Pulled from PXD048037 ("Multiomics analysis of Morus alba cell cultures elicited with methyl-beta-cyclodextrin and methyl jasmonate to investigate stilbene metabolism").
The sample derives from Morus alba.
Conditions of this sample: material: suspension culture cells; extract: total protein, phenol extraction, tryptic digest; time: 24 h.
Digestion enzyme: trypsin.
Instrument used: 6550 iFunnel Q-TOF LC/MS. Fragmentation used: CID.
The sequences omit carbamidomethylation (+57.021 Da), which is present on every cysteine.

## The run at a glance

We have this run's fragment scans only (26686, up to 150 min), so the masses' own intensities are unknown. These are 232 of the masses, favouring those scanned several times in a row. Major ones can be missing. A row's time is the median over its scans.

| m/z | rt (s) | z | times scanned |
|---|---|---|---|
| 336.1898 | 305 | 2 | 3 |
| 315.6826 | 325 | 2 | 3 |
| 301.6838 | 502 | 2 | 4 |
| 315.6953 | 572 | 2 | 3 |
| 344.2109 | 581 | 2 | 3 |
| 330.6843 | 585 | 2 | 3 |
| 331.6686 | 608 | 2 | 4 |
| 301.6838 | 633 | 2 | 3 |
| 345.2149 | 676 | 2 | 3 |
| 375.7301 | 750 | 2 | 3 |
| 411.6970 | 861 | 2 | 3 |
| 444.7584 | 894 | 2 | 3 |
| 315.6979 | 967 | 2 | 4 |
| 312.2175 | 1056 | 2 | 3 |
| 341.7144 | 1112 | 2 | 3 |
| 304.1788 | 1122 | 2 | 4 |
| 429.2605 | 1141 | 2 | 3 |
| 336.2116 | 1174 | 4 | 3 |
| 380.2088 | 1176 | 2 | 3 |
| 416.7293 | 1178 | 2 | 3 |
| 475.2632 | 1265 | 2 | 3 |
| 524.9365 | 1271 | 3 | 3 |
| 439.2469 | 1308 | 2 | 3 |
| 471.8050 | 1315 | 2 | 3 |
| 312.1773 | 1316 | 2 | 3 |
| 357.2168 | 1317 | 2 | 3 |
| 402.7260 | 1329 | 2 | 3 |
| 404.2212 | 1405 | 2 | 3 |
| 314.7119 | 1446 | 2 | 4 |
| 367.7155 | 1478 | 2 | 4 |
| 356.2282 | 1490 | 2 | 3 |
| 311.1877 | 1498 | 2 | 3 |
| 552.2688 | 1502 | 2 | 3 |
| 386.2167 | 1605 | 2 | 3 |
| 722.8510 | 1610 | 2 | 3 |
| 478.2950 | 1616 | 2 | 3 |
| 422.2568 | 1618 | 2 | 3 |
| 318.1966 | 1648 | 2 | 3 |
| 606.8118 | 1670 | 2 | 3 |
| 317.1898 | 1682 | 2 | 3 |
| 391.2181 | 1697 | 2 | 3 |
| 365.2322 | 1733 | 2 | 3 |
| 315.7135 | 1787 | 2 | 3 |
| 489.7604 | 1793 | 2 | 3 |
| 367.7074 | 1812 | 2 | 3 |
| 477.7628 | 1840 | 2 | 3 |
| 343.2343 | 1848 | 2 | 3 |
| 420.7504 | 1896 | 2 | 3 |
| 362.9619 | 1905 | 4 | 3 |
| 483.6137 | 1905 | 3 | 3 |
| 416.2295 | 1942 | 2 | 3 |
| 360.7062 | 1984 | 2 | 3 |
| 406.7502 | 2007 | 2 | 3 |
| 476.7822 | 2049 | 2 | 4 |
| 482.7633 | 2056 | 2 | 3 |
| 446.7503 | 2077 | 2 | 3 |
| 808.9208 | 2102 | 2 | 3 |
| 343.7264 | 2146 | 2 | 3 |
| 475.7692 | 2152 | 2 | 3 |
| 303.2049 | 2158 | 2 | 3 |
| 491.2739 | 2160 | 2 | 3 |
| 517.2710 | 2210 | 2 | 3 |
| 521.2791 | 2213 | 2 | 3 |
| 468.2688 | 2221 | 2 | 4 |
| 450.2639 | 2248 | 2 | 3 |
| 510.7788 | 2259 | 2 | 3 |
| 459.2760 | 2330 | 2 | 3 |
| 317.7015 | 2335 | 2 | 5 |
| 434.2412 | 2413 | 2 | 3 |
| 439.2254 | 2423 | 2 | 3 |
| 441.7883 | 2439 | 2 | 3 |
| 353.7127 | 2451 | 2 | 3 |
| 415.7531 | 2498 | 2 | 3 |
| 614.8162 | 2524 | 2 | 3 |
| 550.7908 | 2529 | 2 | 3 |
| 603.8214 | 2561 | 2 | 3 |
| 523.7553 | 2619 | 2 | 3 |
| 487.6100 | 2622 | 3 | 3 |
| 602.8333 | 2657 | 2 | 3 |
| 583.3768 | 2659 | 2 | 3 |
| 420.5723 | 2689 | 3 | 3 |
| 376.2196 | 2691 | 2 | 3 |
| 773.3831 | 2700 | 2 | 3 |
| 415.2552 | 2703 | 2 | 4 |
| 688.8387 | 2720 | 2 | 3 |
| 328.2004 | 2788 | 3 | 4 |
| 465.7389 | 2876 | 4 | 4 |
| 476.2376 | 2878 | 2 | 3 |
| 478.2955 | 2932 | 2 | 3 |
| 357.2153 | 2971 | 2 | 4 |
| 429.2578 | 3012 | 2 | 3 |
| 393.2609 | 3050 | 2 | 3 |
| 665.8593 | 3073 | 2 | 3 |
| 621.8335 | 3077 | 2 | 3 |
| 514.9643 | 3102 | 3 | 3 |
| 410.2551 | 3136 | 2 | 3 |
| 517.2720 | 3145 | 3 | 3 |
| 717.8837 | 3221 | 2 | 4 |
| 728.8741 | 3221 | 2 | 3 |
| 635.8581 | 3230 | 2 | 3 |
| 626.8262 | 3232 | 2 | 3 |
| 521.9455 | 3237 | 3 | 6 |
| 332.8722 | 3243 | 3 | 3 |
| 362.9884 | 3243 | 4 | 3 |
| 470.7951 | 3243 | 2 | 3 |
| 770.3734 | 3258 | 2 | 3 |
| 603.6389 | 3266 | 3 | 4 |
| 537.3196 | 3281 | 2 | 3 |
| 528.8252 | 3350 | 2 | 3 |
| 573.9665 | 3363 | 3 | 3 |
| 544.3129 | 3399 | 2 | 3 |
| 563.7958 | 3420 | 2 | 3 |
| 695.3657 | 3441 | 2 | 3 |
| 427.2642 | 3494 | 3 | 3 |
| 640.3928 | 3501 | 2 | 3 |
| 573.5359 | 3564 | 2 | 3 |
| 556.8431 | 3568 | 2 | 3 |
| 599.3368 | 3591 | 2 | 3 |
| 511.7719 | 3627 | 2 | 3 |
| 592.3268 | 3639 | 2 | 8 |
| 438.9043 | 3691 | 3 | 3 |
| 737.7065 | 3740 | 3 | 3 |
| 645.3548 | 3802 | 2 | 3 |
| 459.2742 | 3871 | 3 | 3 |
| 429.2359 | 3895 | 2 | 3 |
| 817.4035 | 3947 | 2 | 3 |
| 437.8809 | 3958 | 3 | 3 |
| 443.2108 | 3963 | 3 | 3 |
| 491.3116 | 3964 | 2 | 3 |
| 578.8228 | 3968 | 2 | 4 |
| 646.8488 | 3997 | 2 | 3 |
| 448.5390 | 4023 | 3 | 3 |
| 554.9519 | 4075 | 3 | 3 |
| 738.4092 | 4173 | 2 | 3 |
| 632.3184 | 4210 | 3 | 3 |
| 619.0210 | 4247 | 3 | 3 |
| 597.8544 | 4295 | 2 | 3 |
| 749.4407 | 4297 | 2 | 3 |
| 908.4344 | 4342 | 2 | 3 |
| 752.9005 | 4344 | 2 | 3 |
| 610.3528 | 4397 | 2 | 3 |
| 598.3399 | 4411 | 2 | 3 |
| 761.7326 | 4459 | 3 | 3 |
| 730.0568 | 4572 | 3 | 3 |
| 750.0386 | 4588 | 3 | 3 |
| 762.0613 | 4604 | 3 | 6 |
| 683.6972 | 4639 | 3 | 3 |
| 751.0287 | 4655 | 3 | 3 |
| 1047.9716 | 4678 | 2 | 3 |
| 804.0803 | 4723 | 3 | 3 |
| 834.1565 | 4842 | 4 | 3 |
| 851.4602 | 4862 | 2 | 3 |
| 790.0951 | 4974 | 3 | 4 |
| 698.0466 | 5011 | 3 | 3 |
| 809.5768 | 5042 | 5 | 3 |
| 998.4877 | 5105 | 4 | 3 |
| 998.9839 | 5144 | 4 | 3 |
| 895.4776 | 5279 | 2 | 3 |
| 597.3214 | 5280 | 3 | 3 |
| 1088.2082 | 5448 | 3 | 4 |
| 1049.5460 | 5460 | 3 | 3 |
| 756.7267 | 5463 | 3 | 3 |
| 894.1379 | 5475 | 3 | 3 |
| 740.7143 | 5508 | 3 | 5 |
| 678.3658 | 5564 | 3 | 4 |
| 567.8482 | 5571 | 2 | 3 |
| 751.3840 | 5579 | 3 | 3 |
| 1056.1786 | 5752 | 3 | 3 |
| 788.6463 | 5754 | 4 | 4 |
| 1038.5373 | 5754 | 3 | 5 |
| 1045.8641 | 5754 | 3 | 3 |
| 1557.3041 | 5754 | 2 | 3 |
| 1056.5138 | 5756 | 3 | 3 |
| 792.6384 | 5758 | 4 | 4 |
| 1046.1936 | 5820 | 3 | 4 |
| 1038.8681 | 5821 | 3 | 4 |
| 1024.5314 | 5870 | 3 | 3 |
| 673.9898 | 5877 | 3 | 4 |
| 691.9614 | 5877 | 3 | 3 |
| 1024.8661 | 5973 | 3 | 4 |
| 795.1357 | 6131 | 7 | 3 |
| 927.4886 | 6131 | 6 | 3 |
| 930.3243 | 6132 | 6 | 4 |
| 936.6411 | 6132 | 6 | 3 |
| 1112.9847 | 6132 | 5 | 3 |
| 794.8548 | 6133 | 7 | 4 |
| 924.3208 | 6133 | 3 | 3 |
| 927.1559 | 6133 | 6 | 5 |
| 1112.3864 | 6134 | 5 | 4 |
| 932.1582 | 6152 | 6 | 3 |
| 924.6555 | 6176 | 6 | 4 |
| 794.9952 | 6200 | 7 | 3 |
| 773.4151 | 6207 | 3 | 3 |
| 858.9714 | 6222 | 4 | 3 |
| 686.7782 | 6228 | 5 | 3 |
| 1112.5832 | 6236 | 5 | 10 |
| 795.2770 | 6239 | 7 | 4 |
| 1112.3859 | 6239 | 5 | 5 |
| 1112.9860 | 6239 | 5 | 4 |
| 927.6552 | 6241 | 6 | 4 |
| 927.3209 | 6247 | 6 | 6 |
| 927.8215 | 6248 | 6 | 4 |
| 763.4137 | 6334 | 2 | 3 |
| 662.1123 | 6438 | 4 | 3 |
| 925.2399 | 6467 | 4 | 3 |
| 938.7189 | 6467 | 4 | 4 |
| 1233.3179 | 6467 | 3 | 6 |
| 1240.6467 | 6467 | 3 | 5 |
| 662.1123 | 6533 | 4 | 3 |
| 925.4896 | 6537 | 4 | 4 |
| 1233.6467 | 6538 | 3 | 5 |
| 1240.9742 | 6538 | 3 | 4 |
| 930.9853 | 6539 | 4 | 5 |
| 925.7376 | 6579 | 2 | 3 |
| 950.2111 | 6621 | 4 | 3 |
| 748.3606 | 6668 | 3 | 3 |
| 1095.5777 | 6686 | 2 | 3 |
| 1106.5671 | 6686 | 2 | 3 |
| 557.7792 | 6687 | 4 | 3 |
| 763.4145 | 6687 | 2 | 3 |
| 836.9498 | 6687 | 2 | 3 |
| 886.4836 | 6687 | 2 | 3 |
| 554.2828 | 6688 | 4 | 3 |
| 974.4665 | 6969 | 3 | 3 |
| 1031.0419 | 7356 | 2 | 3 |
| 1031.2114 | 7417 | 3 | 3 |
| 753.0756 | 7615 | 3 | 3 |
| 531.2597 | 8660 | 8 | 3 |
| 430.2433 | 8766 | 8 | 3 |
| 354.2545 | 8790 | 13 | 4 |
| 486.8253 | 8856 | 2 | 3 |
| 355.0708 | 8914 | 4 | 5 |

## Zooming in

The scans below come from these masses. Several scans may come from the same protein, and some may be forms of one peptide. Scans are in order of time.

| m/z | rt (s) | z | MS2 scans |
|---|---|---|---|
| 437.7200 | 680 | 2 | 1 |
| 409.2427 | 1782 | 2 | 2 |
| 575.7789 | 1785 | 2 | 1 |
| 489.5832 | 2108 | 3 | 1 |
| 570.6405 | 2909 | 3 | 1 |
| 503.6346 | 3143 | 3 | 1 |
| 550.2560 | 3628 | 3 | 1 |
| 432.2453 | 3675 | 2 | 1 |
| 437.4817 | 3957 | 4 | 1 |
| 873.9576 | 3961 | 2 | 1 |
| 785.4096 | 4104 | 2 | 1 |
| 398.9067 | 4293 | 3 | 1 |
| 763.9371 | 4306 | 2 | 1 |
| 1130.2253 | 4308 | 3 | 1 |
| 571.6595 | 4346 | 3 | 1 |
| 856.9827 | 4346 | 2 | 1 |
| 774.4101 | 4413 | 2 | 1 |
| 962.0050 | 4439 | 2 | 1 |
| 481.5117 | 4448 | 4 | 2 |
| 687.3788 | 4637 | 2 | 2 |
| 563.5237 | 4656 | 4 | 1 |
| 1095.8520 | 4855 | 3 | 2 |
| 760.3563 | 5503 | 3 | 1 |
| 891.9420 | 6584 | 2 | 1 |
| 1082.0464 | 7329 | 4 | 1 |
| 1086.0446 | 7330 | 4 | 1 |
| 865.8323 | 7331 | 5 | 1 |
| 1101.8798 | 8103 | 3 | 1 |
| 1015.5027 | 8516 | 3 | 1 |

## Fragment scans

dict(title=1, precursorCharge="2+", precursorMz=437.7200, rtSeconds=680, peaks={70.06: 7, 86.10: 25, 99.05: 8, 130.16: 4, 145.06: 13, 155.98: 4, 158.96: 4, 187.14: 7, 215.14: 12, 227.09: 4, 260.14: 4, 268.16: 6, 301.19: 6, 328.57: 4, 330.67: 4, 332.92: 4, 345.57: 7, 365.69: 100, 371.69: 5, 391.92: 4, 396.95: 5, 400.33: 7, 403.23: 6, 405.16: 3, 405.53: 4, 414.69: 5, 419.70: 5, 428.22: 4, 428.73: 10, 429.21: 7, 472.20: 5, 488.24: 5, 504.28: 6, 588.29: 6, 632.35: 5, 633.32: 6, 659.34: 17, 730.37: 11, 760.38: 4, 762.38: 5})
Best hit: GSPETIRD (likely, 65%); or GSPETLRD (long shot, 25%)
Interpreted peaks (top candidate): 365.69 -> y6++; 86.10 -> immonium L/I; 145.06 -> b2+; 215.14 -> internal TI; 730.37 -> y6+; 70.06 -> immonium P; 429.21 -> precursor-NH3++; 187.14 -> internal TI-CO; 633.32 -> y5+; 403.23 -> y3+; 504.28 -> y4+; 472.20 -> b5+

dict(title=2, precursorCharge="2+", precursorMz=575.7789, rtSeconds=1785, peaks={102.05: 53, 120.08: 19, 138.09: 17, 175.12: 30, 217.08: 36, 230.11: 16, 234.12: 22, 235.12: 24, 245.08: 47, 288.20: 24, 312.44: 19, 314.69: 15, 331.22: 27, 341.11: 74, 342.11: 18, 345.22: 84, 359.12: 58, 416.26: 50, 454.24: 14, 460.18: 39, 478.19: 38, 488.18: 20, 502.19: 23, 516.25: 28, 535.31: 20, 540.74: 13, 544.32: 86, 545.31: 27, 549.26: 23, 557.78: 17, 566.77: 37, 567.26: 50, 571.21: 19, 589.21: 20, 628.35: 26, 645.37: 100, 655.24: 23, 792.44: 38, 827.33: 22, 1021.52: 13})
Best hit: EDNFTQAGIR (near certain, 99%)
Interpreted peaks: 645.37 -> y6+; 544.32 -> y5+; 345.22 -> y3+; 341.11 -> b3-H2O+; 359.12 -> b3+; 102.05 -> a1+; 567.26 -> precursor-NH3++; 416.26 -> y4+; 245.08 -> b2+; 478.19 -> internal DNFT; 792.44 -> y7+; 566.77 -> precursor-H2O++; 217.08 -> a2+; 175.12 -> y1+; 628.35 -> y6-NH3+; 589.21 -> b5-H2O+; 488.18 -> b4-H2O+; 120.08 -> immonium F; 230.11 -> internal TQ; 1021.52 -> y9+

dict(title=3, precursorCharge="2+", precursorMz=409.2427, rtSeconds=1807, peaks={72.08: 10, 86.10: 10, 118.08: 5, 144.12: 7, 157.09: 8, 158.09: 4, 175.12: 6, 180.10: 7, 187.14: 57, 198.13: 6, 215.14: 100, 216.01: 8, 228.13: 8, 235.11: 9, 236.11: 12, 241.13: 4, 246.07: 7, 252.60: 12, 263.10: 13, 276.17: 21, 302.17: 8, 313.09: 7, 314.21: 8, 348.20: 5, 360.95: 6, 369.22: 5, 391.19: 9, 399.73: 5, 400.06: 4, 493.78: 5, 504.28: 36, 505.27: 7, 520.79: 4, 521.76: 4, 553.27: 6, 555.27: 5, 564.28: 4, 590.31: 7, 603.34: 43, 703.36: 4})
Best hit: TLVIDTR (very likely, 95%)
Interpreted peaks: 215.14 -> b2+; 187.14 -> a2+; 603.34 -> y5+; 504.28 -> y4+; 276.17 -> y2+; 72.08 -> immonium V; 86.10 -> immonium L/I; 391.19 -> y3+; 314.21 -> b3+; 302.17 -> y5++; 175.12 -> y1+; 158.09 -> y1-NH3+

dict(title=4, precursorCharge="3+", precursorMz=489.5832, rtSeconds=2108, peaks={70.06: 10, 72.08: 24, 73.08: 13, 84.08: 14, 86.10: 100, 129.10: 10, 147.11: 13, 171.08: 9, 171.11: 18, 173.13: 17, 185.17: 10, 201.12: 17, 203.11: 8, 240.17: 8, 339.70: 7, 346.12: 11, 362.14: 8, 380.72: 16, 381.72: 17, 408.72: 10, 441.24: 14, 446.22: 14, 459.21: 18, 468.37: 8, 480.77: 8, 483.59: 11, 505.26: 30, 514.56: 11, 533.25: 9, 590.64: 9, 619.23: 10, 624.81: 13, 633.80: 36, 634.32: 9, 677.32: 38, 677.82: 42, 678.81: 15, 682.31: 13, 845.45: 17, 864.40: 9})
Best hit: LSEEYPHVTTYK (very likely, 90%)
Interpreted peaks: 86.10 -> immonium L/I; 677.82 -> y11++ iso1; 677.32 -> y11++; 633.80 -> y10++; 72.08 -> immonium V; 459.21 -> b4+; 845.45 -> y7+; 201.12 -> b2+; 173.13 -> a2+; 84.08 -> immonium K-NH3; 624.81 -> y10-H2O++; 346.12 -> internal SEE; 70.06 -> immonium P

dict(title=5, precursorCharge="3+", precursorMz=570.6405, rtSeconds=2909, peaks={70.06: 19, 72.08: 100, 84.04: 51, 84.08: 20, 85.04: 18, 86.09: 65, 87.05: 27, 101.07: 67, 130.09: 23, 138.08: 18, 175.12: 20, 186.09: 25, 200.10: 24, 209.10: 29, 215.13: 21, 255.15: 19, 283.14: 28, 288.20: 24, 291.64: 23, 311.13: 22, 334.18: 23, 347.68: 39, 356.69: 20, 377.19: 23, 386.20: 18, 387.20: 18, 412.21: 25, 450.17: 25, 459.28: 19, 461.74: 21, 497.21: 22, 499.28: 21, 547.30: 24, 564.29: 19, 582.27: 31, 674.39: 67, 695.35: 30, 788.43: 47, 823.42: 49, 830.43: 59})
Best hit: AHLMEIQVNGGTIAQK (very likely, 90%)
Interpreted peaks: 72.08 -> immonium V; 674.39 -> y7+; 101.07 -> immonium Q; 86.09 -> immonium L/I; 823.42 -> b7+; 788.43 -> y8+; 582.27 -> b5+; 695.35 -> b6+; 87.05 -> immonium N; 412.21 -> b7++; 291.64 -> b5++; 130.09 -> y1-NH3+; 461.74 -> b8++; 499.28 -> y10-H2O++; 84.08 -> immonium K-NH3; 459.28 -> y4+; 386.20 -> y8-NH3++

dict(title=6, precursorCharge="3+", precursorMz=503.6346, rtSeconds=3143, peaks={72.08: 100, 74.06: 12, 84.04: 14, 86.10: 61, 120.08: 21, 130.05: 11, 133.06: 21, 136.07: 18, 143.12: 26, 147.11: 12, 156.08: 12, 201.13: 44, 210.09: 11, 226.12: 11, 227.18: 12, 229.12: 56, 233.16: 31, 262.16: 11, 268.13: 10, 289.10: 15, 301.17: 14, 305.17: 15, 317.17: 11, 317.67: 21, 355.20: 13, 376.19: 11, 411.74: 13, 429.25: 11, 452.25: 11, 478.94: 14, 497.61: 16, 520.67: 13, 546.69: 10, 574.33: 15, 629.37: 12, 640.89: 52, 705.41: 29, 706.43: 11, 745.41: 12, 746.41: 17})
Best hit: VEVRPQLILNAEK (very likely, 85%)
Interpreted peaks: 72.08 -> immonium V; 86.10 -> immonium L/I; 229.12 -> b2+; 640.89 -> y11++; 201.13 -> a2+; 705.41 -> y12++; 574.33 -> y5+; 411.74 -> b7++; 355.20 -> b6++; 74.06 -> y1++; 147.11 -> y1+; 227.18 -> internal LI; 226.12 -> internal PQ

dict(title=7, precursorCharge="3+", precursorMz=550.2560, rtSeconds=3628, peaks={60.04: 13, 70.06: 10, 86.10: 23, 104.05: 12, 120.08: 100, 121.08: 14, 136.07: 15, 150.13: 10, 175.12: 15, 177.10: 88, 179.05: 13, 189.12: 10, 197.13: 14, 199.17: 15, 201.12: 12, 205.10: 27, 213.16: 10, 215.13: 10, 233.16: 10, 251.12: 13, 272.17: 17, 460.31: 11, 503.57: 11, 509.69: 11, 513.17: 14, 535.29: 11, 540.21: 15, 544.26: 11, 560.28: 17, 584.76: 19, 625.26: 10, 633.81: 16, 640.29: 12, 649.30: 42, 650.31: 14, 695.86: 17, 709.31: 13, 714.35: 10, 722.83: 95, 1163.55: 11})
Best hit: GFFEVTHDVSHLTC (toss-up, 45%)
Interpreted peaks: 120.08 -> immonium F; 722.83 -> y12++; 177.10 -> a2+; 649.30 -> y11++; 205.10 -> b2+; 86.10 -> immonium L/I; 584.76 -> y10++; 121.08 -> immonium F iso1; 179.05 -> y1+; 640.29 -> y11-H2O++

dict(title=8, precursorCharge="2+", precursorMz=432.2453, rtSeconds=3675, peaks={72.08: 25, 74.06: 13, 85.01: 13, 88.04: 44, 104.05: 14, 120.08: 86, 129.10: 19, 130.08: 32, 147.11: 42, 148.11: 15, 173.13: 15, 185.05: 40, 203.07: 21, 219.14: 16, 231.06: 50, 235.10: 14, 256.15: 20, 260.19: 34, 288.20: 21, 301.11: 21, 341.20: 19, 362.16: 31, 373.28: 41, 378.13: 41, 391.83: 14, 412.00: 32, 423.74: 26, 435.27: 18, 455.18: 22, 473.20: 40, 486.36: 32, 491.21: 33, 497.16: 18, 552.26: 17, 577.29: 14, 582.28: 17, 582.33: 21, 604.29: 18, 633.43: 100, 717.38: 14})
Best hit: DDFLLIK (near certain, 99%)
Interpreted peaks: 633.43 -> y5+; 120.08 -> immonium F; 231.06 -> b2+; 147.11 -> y1+; 378.13 -> b3+; 373.28 -> y3+; 473.20 -> b4-H2O+; 260.19 -> y2+; 491.21 -> b4+; 486.36 -> y4+; 130.08 -> y1-NH3+; 604.29 -> b5+; 717.38 -> b6+

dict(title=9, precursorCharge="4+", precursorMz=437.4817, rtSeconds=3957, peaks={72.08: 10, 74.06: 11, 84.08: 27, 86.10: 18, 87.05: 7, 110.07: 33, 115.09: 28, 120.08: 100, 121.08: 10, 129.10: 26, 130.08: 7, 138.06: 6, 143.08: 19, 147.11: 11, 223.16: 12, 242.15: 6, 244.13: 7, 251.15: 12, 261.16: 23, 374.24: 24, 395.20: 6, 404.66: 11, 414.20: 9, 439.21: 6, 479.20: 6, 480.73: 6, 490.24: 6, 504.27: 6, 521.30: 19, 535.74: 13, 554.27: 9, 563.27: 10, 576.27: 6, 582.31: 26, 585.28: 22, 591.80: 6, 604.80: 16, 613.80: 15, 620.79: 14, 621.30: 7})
Best hit: HIEGFGVHTFTFLNK (near certain, 99%)
Interpreted peaks: 120.08 -> immonium F; 110.07 -> immonium H; 84.08 -> immonium K-NH3; 582.31 -> y10++; 374.24 -> y3+; 261.16 -> y2+; 521.30 -> y4+; 86.10 -> immonium L/I; 604.80 -> b11-H2O++; 613.80 -> b11++; 251.15 -> b2+; 223.16 -> a2+; 74.06 -> y1++; 147.11 -> y1+; 563.27 -> b10++; 72.08 -> immonium V; 121.08 -> immonium F iso1; 554.27 -> b10-H2O++; 244.13 -> y2-NH3+; 480.73 -> b9-H2O++; 395.20 -> internal GVHT; 504.27 -> y8++

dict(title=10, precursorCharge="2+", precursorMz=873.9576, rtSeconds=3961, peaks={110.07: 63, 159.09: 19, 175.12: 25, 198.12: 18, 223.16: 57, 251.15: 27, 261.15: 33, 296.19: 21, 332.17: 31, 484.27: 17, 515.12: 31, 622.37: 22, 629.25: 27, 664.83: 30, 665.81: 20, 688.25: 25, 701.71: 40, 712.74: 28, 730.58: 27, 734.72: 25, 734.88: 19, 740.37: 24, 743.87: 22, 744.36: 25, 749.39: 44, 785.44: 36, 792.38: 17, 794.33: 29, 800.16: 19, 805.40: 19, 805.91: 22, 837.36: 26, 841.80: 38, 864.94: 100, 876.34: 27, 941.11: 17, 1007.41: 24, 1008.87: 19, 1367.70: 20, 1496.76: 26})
Best hit: HIEGFGVHTFTFLNK (very likely, 90%)
Interpreted peaks: 864.94 -> precursor-H2O++; 110.07 -> immonium H; 223.16 -> a2+; 251.15 -> b2+; 1496.76 -> y13+; 740.37 -> b7+; 743.87 -> b13++; 622.37 -> y5+; 1367.70 -> y12+; 734.88 -> b13-H2O++; 792.38 -> b14-NH3++

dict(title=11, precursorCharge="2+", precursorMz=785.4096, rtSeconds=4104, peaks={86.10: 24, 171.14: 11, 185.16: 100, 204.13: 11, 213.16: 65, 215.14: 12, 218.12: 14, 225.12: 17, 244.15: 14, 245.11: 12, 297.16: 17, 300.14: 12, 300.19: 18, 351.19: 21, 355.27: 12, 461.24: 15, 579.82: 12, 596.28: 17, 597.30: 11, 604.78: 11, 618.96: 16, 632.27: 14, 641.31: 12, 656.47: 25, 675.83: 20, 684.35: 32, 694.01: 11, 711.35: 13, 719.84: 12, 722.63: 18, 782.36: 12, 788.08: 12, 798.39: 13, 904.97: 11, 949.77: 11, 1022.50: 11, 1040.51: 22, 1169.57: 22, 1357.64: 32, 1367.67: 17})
Best hit: VLSTEEIDEHLTAI (near certain, 99%)
Interpreted peaks: 185.16 -> a2+; 213.16 -> b2+; 684.35 -> b12++; 1357.64 -> y12+; 86.10 -> immonium L/I; 1169.57 -> y10+; 1040.51 -> y9+; 300.19 -> b3+; 1367.67 -> b12+; 798.39 -> y7+; 215.14 -> internal LT; 641.31 -> b6-H2O+; 719.84 -> b13++; 1022.50 -> y9-H2O+

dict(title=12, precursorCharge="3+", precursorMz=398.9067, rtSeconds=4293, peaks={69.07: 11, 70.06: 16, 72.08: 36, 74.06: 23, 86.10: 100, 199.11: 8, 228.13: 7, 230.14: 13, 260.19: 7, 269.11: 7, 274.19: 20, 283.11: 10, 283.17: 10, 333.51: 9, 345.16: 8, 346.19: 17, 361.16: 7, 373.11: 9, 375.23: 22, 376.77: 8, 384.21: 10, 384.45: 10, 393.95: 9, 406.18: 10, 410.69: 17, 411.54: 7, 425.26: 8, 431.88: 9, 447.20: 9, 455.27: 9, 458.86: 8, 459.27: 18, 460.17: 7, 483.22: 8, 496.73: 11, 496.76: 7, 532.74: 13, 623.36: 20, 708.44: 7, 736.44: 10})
Best hit: FPLPPAIINGR (very likely, 90%)
Interpreted peaks: 86.10 -> immonium L/I; 623.36 -> b6+; 459.27 -> y4+; 346.19 -> y3+; 70.06 -> immonium P; 230.14 -> y4++; 736.44 -> b7+; 455.27 -> b4+

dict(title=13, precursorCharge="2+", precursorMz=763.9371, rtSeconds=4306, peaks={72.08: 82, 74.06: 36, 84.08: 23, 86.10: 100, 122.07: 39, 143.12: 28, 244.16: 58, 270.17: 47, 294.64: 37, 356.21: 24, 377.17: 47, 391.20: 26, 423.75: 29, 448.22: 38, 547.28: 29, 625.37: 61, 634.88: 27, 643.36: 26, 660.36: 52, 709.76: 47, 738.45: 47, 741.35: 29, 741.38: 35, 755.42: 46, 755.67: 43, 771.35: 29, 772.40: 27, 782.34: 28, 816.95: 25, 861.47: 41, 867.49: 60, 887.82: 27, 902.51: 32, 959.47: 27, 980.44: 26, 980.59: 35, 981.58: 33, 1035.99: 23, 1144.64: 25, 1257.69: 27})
Best hit: IGVNYLQ(deam)LPVNAPK (likely, 80%)
Interpreted peaks: 86.10 -> immonium L/I; 72.08 -> immonium V; 625.37 -> y6+; 867.49 -> y8+; 244.16 -> y2+; 660.36 -> b6+; 738.45 -> y7+; 755.42 -> precursor-NH3++; 980.59 -> y9+; 902.51 -> b8+; 547.28 -> b5+; 143.12 -> a2+; 772.40 -> b7-NH3+; 1257.69 -> y11+; 391.20 -> internal NYL; 84.08 -> immonium K-NH3

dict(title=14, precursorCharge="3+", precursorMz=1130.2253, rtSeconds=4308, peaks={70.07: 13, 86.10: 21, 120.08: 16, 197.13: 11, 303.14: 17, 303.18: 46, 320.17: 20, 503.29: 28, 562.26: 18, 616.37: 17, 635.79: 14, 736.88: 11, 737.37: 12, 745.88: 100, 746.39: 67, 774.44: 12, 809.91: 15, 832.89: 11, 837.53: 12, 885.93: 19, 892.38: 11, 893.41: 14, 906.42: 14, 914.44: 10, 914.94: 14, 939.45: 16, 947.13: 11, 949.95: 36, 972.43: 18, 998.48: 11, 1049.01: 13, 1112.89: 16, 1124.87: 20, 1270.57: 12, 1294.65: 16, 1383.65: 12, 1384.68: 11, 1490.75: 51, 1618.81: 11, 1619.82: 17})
Best hit: YRPSSSFNSPFLTTNAGAPVYNNESALTVGAR (very likely, 90%)
Interpreted peaks: 745.88 -> y14++; 1490.75 -> y14+; 303.18 -> y3+; 949.95 -> b18++; 503.29 -> y5+; 86.10 -> immonium L/I; 320.17 -> b2+; 885.93 -> b16++; 562.26 -> b10++; 616.37 -> y6+; 1619.82 -> y16+ iso1; 303.14 -> b2-NH3+; 1294.65 -> y12+; 120.08 -> immonium F; 809.91 -> y16++; 635.79 -> b11++; 914.94 -> b17++ iso1; 70.07 -> immonium P; 1383.65 -> b12+; 737.37 -> y14-NH3++; 1270.57 -> b11+; 774.44 -> y8+; 998.48 -> b19++; 1618.81 -> y16+; 197.13 -> internal PV; 736.88 -> y14-H2O++; 914.44 -> b17++

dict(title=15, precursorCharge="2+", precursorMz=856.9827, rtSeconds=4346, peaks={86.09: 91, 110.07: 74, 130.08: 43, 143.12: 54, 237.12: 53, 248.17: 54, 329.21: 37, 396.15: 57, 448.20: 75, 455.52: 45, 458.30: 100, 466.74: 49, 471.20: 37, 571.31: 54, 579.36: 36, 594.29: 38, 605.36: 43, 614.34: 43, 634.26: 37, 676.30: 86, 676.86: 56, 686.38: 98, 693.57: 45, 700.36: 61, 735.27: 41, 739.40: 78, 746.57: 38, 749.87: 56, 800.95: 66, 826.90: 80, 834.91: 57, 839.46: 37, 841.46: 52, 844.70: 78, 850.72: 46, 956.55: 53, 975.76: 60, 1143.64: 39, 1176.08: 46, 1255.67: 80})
Best hit: LLDQTSVTHLFPITK (very likely, 90%)
Interpreted peaks: 458.30 -> y4+; 686.38 -> y12++; 86.09 -> immonium L/I; 1255.67 -> b11+; 739.40 -> b7-H2O+; 110.07 -> immonium H; 676.86 -> b12++; 571.31 -> b5+; 956.55 -> y8+; 605.36 -> y5+

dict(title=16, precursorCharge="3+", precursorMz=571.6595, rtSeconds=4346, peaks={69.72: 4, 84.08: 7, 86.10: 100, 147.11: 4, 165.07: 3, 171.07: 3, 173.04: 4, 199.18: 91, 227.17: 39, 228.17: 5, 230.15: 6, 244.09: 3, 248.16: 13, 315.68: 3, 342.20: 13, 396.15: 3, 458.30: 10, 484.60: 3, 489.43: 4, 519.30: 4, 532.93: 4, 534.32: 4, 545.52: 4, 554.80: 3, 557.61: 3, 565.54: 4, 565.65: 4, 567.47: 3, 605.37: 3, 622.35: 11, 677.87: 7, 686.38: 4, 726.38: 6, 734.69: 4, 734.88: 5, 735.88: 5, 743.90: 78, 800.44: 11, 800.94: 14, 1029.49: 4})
The same neutral mass as scan 15, in a different charge state and at about the same time. The peaks in common include scan 15's y4+, y5+ and y12++.
Best hit: LLDQTSVTHLFPITK (near certain, 99%)
Interpreted peaks: 86.10 -> immonium L/I; 199.18 -> a2+; 743.90 -> y13++; 227.17 -> b2+; 342.20 -> b3+; 248.16 -> y2+; 800.44 -> y14++; 622.35 -> y11++; 458.30 -> y4+; 84.08 -> immonium K-NH3; 677.87 -> y12-NH3++; 230.15 -> y2-H2O+; 734.88 -> y13-H2O++; 686.38 -> y12++; 565.65 -> precursor-H2O+++; 147.11 -> y1+; 605.37 -> y5+; 554.80 -> b10++; 244.09 -> internal DQ

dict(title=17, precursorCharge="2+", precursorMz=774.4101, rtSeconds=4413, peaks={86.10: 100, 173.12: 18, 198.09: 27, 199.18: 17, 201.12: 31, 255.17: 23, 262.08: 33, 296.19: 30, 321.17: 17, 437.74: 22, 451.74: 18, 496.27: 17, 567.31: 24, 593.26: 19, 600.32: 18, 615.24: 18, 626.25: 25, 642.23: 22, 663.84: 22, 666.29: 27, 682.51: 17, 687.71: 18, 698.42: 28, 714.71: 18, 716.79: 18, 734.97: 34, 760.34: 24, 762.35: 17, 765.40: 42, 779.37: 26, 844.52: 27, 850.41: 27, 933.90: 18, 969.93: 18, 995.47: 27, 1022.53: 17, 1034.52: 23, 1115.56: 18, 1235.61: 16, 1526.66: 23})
Best hit: LSLAEALAISEESSK (very likely, 90%)
Interpreted peaks: 86.10 -> immonium L/I; 765.40 -> precursor-H2O++; 201.12 -> b2+; 296.19 -> b3-H2O+; 698.42 -> b7+; 850.41 -> y8+; 666.29 -> y6+; 779.37 -> y7+; 567.31 -> b6-H2O+; 1034.52 -> y10+; 321.17 -> y3+; 762.35 -> y7-NH3+; 496.27 -> b5-H2O+

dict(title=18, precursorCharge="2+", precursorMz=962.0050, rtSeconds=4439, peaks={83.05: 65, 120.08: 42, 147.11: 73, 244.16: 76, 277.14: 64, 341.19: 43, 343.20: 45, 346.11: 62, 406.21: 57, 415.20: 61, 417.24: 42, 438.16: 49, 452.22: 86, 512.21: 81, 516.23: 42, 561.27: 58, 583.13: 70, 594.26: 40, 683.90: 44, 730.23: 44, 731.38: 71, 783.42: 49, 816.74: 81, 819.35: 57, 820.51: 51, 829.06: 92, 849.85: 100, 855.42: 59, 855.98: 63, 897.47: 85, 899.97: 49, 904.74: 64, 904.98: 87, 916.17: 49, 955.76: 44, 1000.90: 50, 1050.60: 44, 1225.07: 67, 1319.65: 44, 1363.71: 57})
Best hit: DGIQFPDVIHAFKPNPK (toss-up, 60%); or QRSSPAGFLSHLTAAHDK (long shot, 10%)
Interpreted peaks (top candidate): 244.16 -> y2+; 147.11 -> y1+; 561.27 -> b5+; 783.42 -> b14++; 341.19 -> y3-NH3+

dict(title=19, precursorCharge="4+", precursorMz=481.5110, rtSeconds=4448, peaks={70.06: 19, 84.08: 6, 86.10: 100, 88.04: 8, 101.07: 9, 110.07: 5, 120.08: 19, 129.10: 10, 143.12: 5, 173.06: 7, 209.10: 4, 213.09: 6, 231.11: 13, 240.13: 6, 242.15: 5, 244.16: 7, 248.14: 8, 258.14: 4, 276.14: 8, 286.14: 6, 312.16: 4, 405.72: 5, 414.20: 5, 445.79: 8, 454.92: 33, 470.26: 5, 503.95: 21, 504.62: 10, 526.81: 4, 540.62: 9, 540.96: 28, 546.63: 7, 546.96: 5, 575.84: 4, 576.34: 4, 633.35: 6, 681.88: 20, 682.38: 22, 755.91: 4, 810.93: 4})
Best hit: DGIQFPDVIHAFKPNPK (very likely, 90%)
Interpreted peaks: 86.10 -> immonium L/I; 454.92 -> y12+++; 682.38 -> y12++ iso1; 503.95 -> y13+++; 681.88 -> y12++; 70.06 -> immonium P; 120.08 -> immonium F; 129.10 -> y1-H2O+; 101.07 -> immonium Q; 276.14 -> internal QF; 248.14 -> internal QF-CO; 88.04 -> a1+; 546.63 -> y14+++; 173.06 -> b2+; 244.16 -> y2+; 84.08 -> immonium K-NH3; 213.09 -> internal PD; 633.35 -> y11++; 286.14 -> b3+; 414.20 -> b4+; 110.07 -> immonium H; 576.34 -> y10++ iso1; 312.16 -> internal PDV; 575.84 -> y10++; 209.10 -> internal HA; 810.93 -> y14-NH3++

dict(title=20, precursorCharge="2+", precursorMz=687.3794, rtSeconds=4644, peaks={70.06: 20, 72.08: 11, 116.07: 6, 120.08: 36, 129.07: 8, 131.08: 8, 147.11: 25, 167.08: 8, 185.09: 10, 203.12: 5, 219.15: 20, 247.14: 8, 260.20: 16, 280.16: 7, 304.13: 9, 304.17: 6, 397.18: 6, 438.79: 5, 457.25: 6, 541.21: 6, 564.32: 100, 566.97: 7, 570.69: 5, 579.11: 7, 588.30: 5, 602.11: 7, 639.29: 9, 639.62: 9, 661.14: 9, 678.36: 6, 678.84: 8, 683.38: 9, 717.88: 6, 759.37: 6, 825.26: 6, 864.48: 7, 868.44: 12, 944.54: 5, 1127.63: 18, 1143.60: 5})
Best hit: FVPSLLNEVDLK (likely, 80%)
Interpreted peaks: 564.32 -> y10++; 120.08 -> immonium F; 147.11 -> y1+; 219.15 -> a2+; 70.06 -> immonium P; 1127.63 -> y10+; 260.20 -> y2+; 72.08 -> immonium V; 247.14 -> b2+

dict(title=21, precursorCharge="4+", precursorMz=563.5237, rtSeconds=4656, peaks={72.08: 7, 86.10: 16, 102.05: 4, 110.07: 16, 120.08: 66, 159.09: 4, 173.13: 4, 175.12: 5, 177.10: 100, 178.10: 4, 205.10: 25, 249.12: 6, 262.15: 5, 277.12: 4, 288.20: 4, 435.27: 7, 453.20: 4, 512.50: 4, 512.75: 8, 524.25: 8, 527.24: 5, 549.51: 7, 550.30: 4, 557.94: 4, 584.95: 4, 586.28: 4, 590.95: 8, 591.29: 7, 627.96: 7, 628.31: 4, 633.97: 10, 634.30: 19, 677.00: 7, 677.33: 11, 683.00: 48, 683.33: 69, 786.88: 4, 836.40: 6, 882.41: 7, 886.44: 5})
Best hit: GFFEVTHDVSHLTCADFLR (near certain, 99%)
Interpreted peaks: 177.10 -> a2+; 683.33 -> y17+++ iso1; 120.08 -> immonium F; 683.00 -> y17+++; 205.10 -> b2+; 634.30 -> y16+++ iso1; 86.10 -> immonium L/I; 110.07 -> immonium H; 633.97 -> y16+++; 512.75 -> y17++++ iso1; 590.95 -> y15+++; 524.25 -> y13+++; 882.41 -> y7+; 72.08 -> immonium V; 435.27 -> y3+; 836.40 -> y14++; 249.12 -> internal FE-CO; 175.12 -> y1+; 512.50 -> y17++++; 557.94 -> y14+++; 277.12 -> internal FE; 550.30 -> y4+; 288.20 -> y2+

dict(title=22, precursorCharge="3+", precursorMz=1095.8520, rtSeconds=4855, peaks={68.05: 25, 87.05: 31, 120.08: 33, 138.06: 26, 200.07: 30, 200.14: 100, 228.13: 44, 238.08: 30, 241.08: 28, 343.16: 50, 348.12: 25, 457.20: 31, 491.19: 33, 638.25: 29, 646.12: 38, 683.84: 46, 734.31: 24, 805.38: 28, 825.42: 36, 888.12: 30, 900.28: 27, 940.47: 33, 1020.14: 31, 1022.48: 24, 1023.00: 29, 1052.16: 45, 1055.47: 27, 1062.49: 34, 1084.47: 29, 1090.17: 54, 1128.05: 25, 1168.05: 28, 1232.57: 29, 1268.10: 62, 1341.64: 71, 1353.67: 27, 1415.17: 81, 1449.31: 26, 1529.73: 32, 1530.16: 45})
Best hit: NIDNFFAENEQLAMNPAHVVPGIHYSDDK (very likely, 90%)
Interpreted peaks: 200.14 -> a2+; 1415.17 -> y25++; 1341.64 -> y24++; 1268.10 -> y23++; 1090.17 -> precursor-NH3+++; 343.16 -> b3+; 683.84 -> y12++; 228.13 -> b2+; 120.08 -> immonium F; 1529.73 -> y27++; 1020.14 -> y27+++; 87.05 -> a1+; 457.20 -> b4+; 1232.57 -> y22++; 1168.05 -> y21++; 1128.05 -> b20++; 734.31 -> b6-NH3+

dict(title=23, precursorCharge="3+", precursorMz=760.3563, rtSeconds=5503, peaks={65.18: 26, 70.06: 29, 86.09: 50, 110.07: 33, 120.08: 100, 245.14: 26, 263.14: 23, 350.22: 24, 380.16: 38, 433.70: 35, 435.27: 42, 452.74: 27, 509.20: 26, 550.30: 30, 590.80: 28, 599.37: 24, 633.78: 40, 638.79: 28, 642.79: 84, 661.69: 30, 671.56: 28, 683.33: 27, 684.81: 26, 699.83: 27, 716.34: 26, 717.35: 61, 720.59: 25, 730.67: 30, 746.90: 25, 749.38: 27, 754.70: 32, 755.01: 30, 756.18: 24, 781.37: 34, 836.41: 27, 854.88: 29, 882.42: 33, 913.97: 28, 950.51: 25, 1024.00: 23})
Against scan 21, the neutral mass is about 27.98 Da heavier. Shared peaks include that scan's y3+, y4+, y7+ and y14++.
Best hit: (fo)-GFFEVTHDVSHLTCADFLR (very likely, 85%)
Interpreted peaks: 120.08 -> immonium F; 642.79 -> b11++; 717.35 -> y12++; 86.09 -> immonium L/I; 435.27 -> y3+; 633.78 -> b11-H2O++; 380.16 -> b3+; 781.37 -> y6+; 882.42 -> y7+; 110.07 -> immonium H; 754.70 -> precursor-NH3+++; 550.30 -> y4+; 836.41 -> y14++; 509.20 -> b4+; 1024.00 -> y17++

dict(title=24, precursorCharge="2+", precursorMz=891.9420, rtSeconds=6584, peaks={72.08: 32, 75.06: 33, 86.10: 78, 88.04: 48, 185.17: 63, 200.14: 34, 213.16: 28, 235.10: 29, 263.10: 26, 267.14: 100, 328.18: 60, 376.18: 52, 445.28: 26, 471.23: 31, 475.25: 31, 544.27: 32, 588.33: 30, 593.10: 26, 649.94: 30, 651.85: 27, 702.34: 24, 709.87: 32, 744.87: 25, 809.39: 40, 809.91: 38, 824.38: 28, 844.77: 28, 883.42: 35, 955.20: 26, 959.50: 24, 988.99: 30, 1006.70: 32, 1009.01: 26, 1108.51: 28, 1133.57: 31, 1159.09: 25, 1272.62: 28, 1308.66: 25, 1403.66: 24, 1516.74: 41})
Best hit: VLDFLSFHPESMLTF (near certain, 99%)
Interpreted peaks: 267.14 -> y2+; 86.10 -> immonium L/I; 185.17 -> a2+; 328.18 -> b3+; 376.18 -> internal LDF; 1516.74 -> b13+; 809.39 -> b14++; 883.42 -> precursor-NH3++; 72.08 -> immonium V; 475.25 -> b4+; 588.33 -> b5+; 213.16 -> b2+; 1108.51 -> y9+; 1272.62 -> b11+; 824.38 -> y7+; 263.10 -> internal DF; 959.50 -> b8+; 702.34 -> b12++; 1403.66 -> b12+

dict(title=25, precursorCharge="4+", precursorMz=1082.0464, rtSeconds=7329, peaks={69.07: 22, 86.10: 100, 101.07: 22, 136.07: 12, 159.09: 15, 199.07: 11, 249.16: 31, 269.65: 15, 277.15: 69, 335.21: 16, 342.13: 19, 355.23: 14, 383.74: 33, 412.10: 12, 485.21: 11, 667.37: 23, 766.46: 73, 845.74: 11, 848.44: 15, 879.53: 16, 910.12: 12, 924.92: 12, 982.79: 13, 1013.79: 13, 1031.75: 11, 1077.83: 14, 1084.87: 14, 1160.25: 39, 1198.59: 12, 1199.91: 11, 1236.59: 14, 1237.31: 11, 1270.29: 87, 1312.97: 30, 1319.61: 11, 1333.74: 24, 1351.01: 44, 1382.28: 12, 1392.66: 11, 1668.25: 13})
Best hit: LYIQTLDPADEDKFDFDILDTTTIWPEDLIPLQPVGR with a sodium ion in place of a proton (+21.982 Da); the site is not settled (toss-up, 40%)
Interpreted peaks: 86.10 -> immonium L/I; 766.46 -> y7+; 277.15 -> b2+; 1160.25 -> y30+++; 383.74 -> y7++; 249.16 -> a2+; 1333.74 -> y12+; 667.37 -> y12++; 101.07 -> immonium Q; 342.13 -> internal PED; 335.21 -> y6++; 879.53 -> y8+; 159.09 -> immonium W; 136.07 -> immonium Y; 1198.59 -> y31+++

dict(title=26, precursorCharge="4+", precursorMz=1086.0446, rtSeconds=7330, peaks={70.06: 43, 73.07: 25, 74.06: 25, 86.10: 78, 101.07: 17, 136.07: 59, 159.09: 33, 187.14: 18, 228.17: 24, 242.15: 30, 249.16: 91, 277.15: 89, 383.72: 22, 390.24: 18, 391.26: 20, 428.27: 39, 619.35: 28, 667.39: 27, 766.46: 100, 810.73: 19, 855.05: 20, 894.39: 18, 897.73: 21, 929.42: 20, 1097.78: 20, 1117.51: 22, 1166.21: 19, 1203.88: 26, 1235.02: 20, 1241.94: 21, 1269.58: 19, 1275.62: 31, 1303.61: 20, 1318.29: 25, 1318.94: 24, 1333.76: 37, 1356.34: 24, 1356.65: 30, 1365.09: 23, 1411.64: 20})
Best hit: LYIQTLDPADEDKFDFDILDTTTIWPEDLIPLQPVGR plus a calcium ion in place of two protons (+37.947 Da), site not determined (toss-up, 40%)
Interpreted peaks: 766.46 -> y7+; 249.16 -> a2+; 277.15 -> b2+; 86.10 -> immonium L/I; 136.07 -> immonium Y; 70.06 -> immonium P; 428.27 -> y4+; 1333.76 -> y12+; 159.09 -> immonium W; 242.15 -> internal IQ; 619.35 -> b5+; 667.39 -> y12++; 1203.88 -> y31+++; 74.06 -> immonium T; 1411.64 -> b24++; 390.24 -> b3+

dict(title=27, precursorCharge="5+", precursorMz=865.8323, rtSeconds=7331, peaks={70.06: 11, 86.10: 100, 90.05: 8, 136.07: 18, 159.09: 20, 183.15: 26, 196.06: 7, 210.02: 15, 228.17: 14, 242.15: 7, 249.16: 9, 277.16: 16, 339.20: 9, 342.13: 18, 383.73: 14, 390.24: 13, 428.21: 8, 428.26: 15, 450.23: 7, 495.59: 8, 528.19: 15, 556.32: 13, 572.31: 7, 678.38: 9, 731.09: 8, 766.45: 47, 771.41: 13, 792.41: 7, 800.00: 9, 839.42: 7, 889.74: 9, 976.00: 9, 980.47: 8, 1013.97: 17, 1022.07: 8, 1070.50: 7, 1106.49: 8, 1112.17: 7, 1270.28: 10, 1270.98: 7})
Best hit: LYIQTLDPADEDKFDFDILDTTTIWPEDLIPLQPVGR with a sodium ion in place of a proton (+21.982 Da); the site is not settled (toss-up, 40%)
Interpreted peaks: 86.10 -> immonium L/I; 766.45 -> y7+; 159.09 -> immonium W; 136.07 -> immonium Y; 1013.97 -> b17++; 277.16 -> b2+; 528.19 -> internal PADED; 428.26 -> y4+; 383.73 -> y7++; 771.41 -> y13++; 556.32 -> y5+; 390.24 -> b3+; 70.06 -> immonium P; 249.16 -> a2+; 678.38 -> y12++; 242.15 -> internal IQ; 1070.50 -> b18++

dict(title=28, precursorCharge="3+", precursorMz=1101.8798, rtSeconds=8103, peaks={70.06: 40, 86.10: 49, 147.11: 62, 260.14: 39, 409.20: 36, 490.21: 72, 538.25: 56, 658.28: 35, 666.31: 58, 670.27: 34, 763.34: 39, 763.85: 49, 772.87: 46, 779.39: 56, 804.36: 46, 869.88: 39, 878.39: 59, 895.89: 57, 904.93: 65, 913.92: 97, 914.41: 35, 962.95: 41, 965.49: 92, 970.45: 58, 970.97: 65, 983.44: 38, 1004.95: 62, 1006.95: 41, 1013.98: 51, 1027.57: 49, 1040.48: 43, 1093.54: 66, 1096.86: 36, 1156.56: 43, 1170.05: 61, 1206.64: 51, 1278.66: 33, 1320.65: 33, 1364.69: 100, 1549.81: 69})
Best hit: MKNDPAFTYEETVQTAISALQSVLQEDFK (near certain, 99%)
Interpreted peaks: 1364.69 -> y12+; 913.92 -> b16++; 965.49 -> y8+; 1093.54 -> y9+; 904.93 -> b16-H2O++; 147.11 -> y1+; 1004.95 -> b18-H2O++; 1170.05 -> b21++; 878.39 -> b15++; 666.31 -> y5+; 970.45 -> b17++; 779.39 -> y6+; 538.25 -> y4+; 1013.98 -> b18++; 1206.64 -> y10+; 763.85 -> b13++; 86.10 -> immonium L/I; 804.36 -> b7+; 1040.48 -> b19-H2O++; 70.06 -> immonium P; 869.88 -> b15-NH3++; 260.14 -> b2+; 409.20 -> y3+

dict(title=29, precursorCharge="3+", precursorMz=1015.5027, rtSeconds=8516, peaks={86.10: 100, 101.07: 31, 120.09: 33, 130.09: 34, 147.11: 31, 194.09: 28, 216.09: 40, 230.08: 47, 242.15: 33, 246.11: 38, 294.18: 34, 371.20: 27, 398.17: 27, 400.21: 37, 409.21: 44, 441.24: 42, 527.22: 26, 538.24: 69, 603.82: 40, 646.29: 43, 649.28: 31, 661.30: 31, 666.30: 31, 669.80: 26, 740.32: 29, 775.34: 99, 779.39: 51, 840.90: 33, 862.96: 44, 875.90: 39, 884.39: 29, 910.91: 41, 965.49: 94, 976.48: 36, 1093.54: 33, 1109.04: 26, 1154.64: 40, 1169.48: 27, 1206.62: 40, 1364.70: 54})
Against scan 28, the neutral mass is about 259.13 Da lighter. Shared peaks include that scan's y3+, y4+, y5+, y6+, y8+, y9+, y10+ and y12+.
Best hit: NDPAFTYEETVQTAISALQSVLQEDFK (near certain, 99%)
Interpreted peaks: 86.10 -> immonium L/I; 965.49 -> y8+; 538.24 -> y4+; 1364.70 -> y12+; 779.39 -> y6+; 230.08 -> b2+; 409.21 -> y3+; 646.29 -> b6+; 1206.62 -> y10+; 603.82 -> y10++; 294.18 -> y2+; 242.15 -> internal LQ; 1093.54 -> y9+; 147.11 -> y1+; 649.28 -> y5-NH3+; 101.07 -> immonium Q; 666.30 -> y5+; 398.17 -> b4+; 527.22 -> b5-H2O+

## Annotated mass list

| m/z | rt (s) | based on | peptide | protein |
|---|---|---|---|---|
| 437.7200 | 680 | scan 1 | GSPETIRD (I or L uncertain) | Catalase (A0A6G8IRL7) |
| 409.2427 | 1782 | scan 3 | TLVIDTR | Uncharacterized protein (W9RWQ1) |
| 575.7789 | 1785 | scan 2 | EDNFTQAGIR | Catalase (A0A6G8IRL7) |
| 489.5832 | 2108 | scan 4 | LSEEYPHVTTYK | Thioredoxin O1 (W9R4T1) |
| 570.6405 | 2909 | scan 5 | AHLMEIQVNGGTIAQK | 60S ribosomal protein L3 (W9S5Y9) |
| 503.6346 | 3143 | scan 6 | VEVRPQLILNAEK | glucuronokinase (W9S8V0) |
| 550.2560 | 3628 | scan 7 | GFFEVTHDVSHLTC (only a guess) | Catalase (A0A6G8IRL7), if the peptide is right |
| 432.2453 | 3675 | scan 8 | DDFLLIK | 60S ribosomal protein L3 (W9S5Y9) |
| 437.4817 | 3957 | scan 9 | HIEGFGVHTFTFLNK | Catalase (A0A6G8IRL7) |
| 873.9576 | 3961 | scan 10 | HIEGFGVHTFTFLNK | Catalase (A0A6G8IRL7) |
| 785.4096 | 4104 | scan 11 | VLSTEEIDEHLTAI | Proteasome subunit alpha type-6 (W9SHH6) |
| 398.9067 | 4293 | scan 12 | FPLPPAIINGR | Catalase (A0A6G8IRL7) |
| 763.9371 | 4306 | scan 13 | IGVNYLQ(deam)LPVNAPK (uncertain) | Catalase (A0A6G8IRL7), if the peptide is right |
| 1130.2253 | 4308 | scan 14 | YRPSSSFNSPFLTTNAGAPVYNNESALTVGAR | Catalase (A0A6G8IRL7) |
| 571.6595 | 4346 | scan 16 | LLDQTSVTHLFPITK | Proteasome subunit alpha type-6 (W9SHH6) |
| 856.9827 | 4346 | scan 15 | LLDQTSVTHLFPITK | Proteasome subunit alpha type-6 (W9SHH6) |
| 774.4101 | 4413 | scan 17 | LSLAEALAISEESSK | Uncharacterized protein (W9RWQ1) |
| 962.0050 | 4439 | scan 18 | DGIQFPDVIHAFKPNPK (uncertain) | Catalase (A0A6G8IRL7), if the peptide is right |
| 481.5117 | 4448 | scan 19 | DGIQFPDVIHAFKPNPK | Catalase (A0A6G8IRL7) |
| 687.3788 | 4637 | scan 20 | FVPSLLNEVDLK (uncertain) | glucuronokinase (W9S8V0), if the peptide is right |
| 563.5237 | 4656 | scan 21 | GFFEVTHDVSHLTCADFLR | Catalase (A0A6G8IRL7) |
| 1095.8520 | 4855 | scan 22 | NIDNFFAENEQLAMNPAHVVPGIHYSDDK | Catalase (A0A6G8IRL7) |
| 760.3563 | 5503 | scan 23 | (fo)-GFFEVTHDVSHLTCADFLR | Catalase (A0A6G8IRL7) |
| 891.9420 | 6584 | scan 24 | VLDFLSFHPESMLTF | Catalase (A0A6G8IRL7) |
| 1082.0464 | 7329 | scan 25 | LYIQTLDPADEDKFDFDILDTTTIWPEDLIPLQPVGR with a sodium ion in place of a proton (+21.982 Da); the site is not settled (only a guess) | Catalase (A0A6G8IRL7), if the peptide is right |
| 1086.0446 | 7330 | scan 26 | LYIQTLDPADEDKFDFDILDTTTIWPEDLIPLQPVGR with a calcium ion in place of two protons (+37.947 Da) (unlocalised) (only a guess) | Catalase (A0A6G8IRL7), if the peptide is right |
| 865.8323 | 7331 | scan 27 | LYIQTLDPADEDKFDFDILDTTTIWPEDLIPLQPVGR plus a sodium ion in place of a proton (+21.982 Da), site not determined (only a guess) | Catalase (A0A6G8IRL7), if the peptide is right |
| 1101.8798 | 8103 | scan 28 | MKNDPAFTYEETVQTAISALQSVLQEDFK | Proteasome subunit alpha type-6 (W9SHH6) |
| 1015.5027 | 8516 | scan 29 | NDPAFTYEETVQTAISALQSVLQEDFK | Proteasome subunit alpha type-6 (W9SHH6) |

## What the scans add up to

- Scans 1, 2, 9, 10, 12, 14, 19, 21, 22, 23 and 24: 9 peptides of Catalase (A0A6G8IRL7, Morus alba). These scans cover residues 6-37, 73-91, 111-118, 147-163, 172-186, 201-215, 311-339, 406-416 and 425-434 of its 492 residues. Scans 7, 13, 18, 25, 26 and 27 may belong here too.
- Scans 3 and 17: 2 peptides of Uncharacterized protein (L484_009465, W9RWQ1, Morus notabilis). These scans cover residues 76-97 of its 102 residues.
- Scans 5 and 8: 2 peptides of 60S ribosomal protein L3 (L484_004471, W9S5Y9, Morus notabilis). These scans cover residues 200-215 and 344-350 of its 410 residues.
- Scans 11, 15, 16, 28 and 29: 4 peptides of Proteasome subunit alpha type-6 (L484_008166, W9SHH6, Morus notabilis). These scans cover residues 113-127, 236-264 and 282-295 of its 299 residues.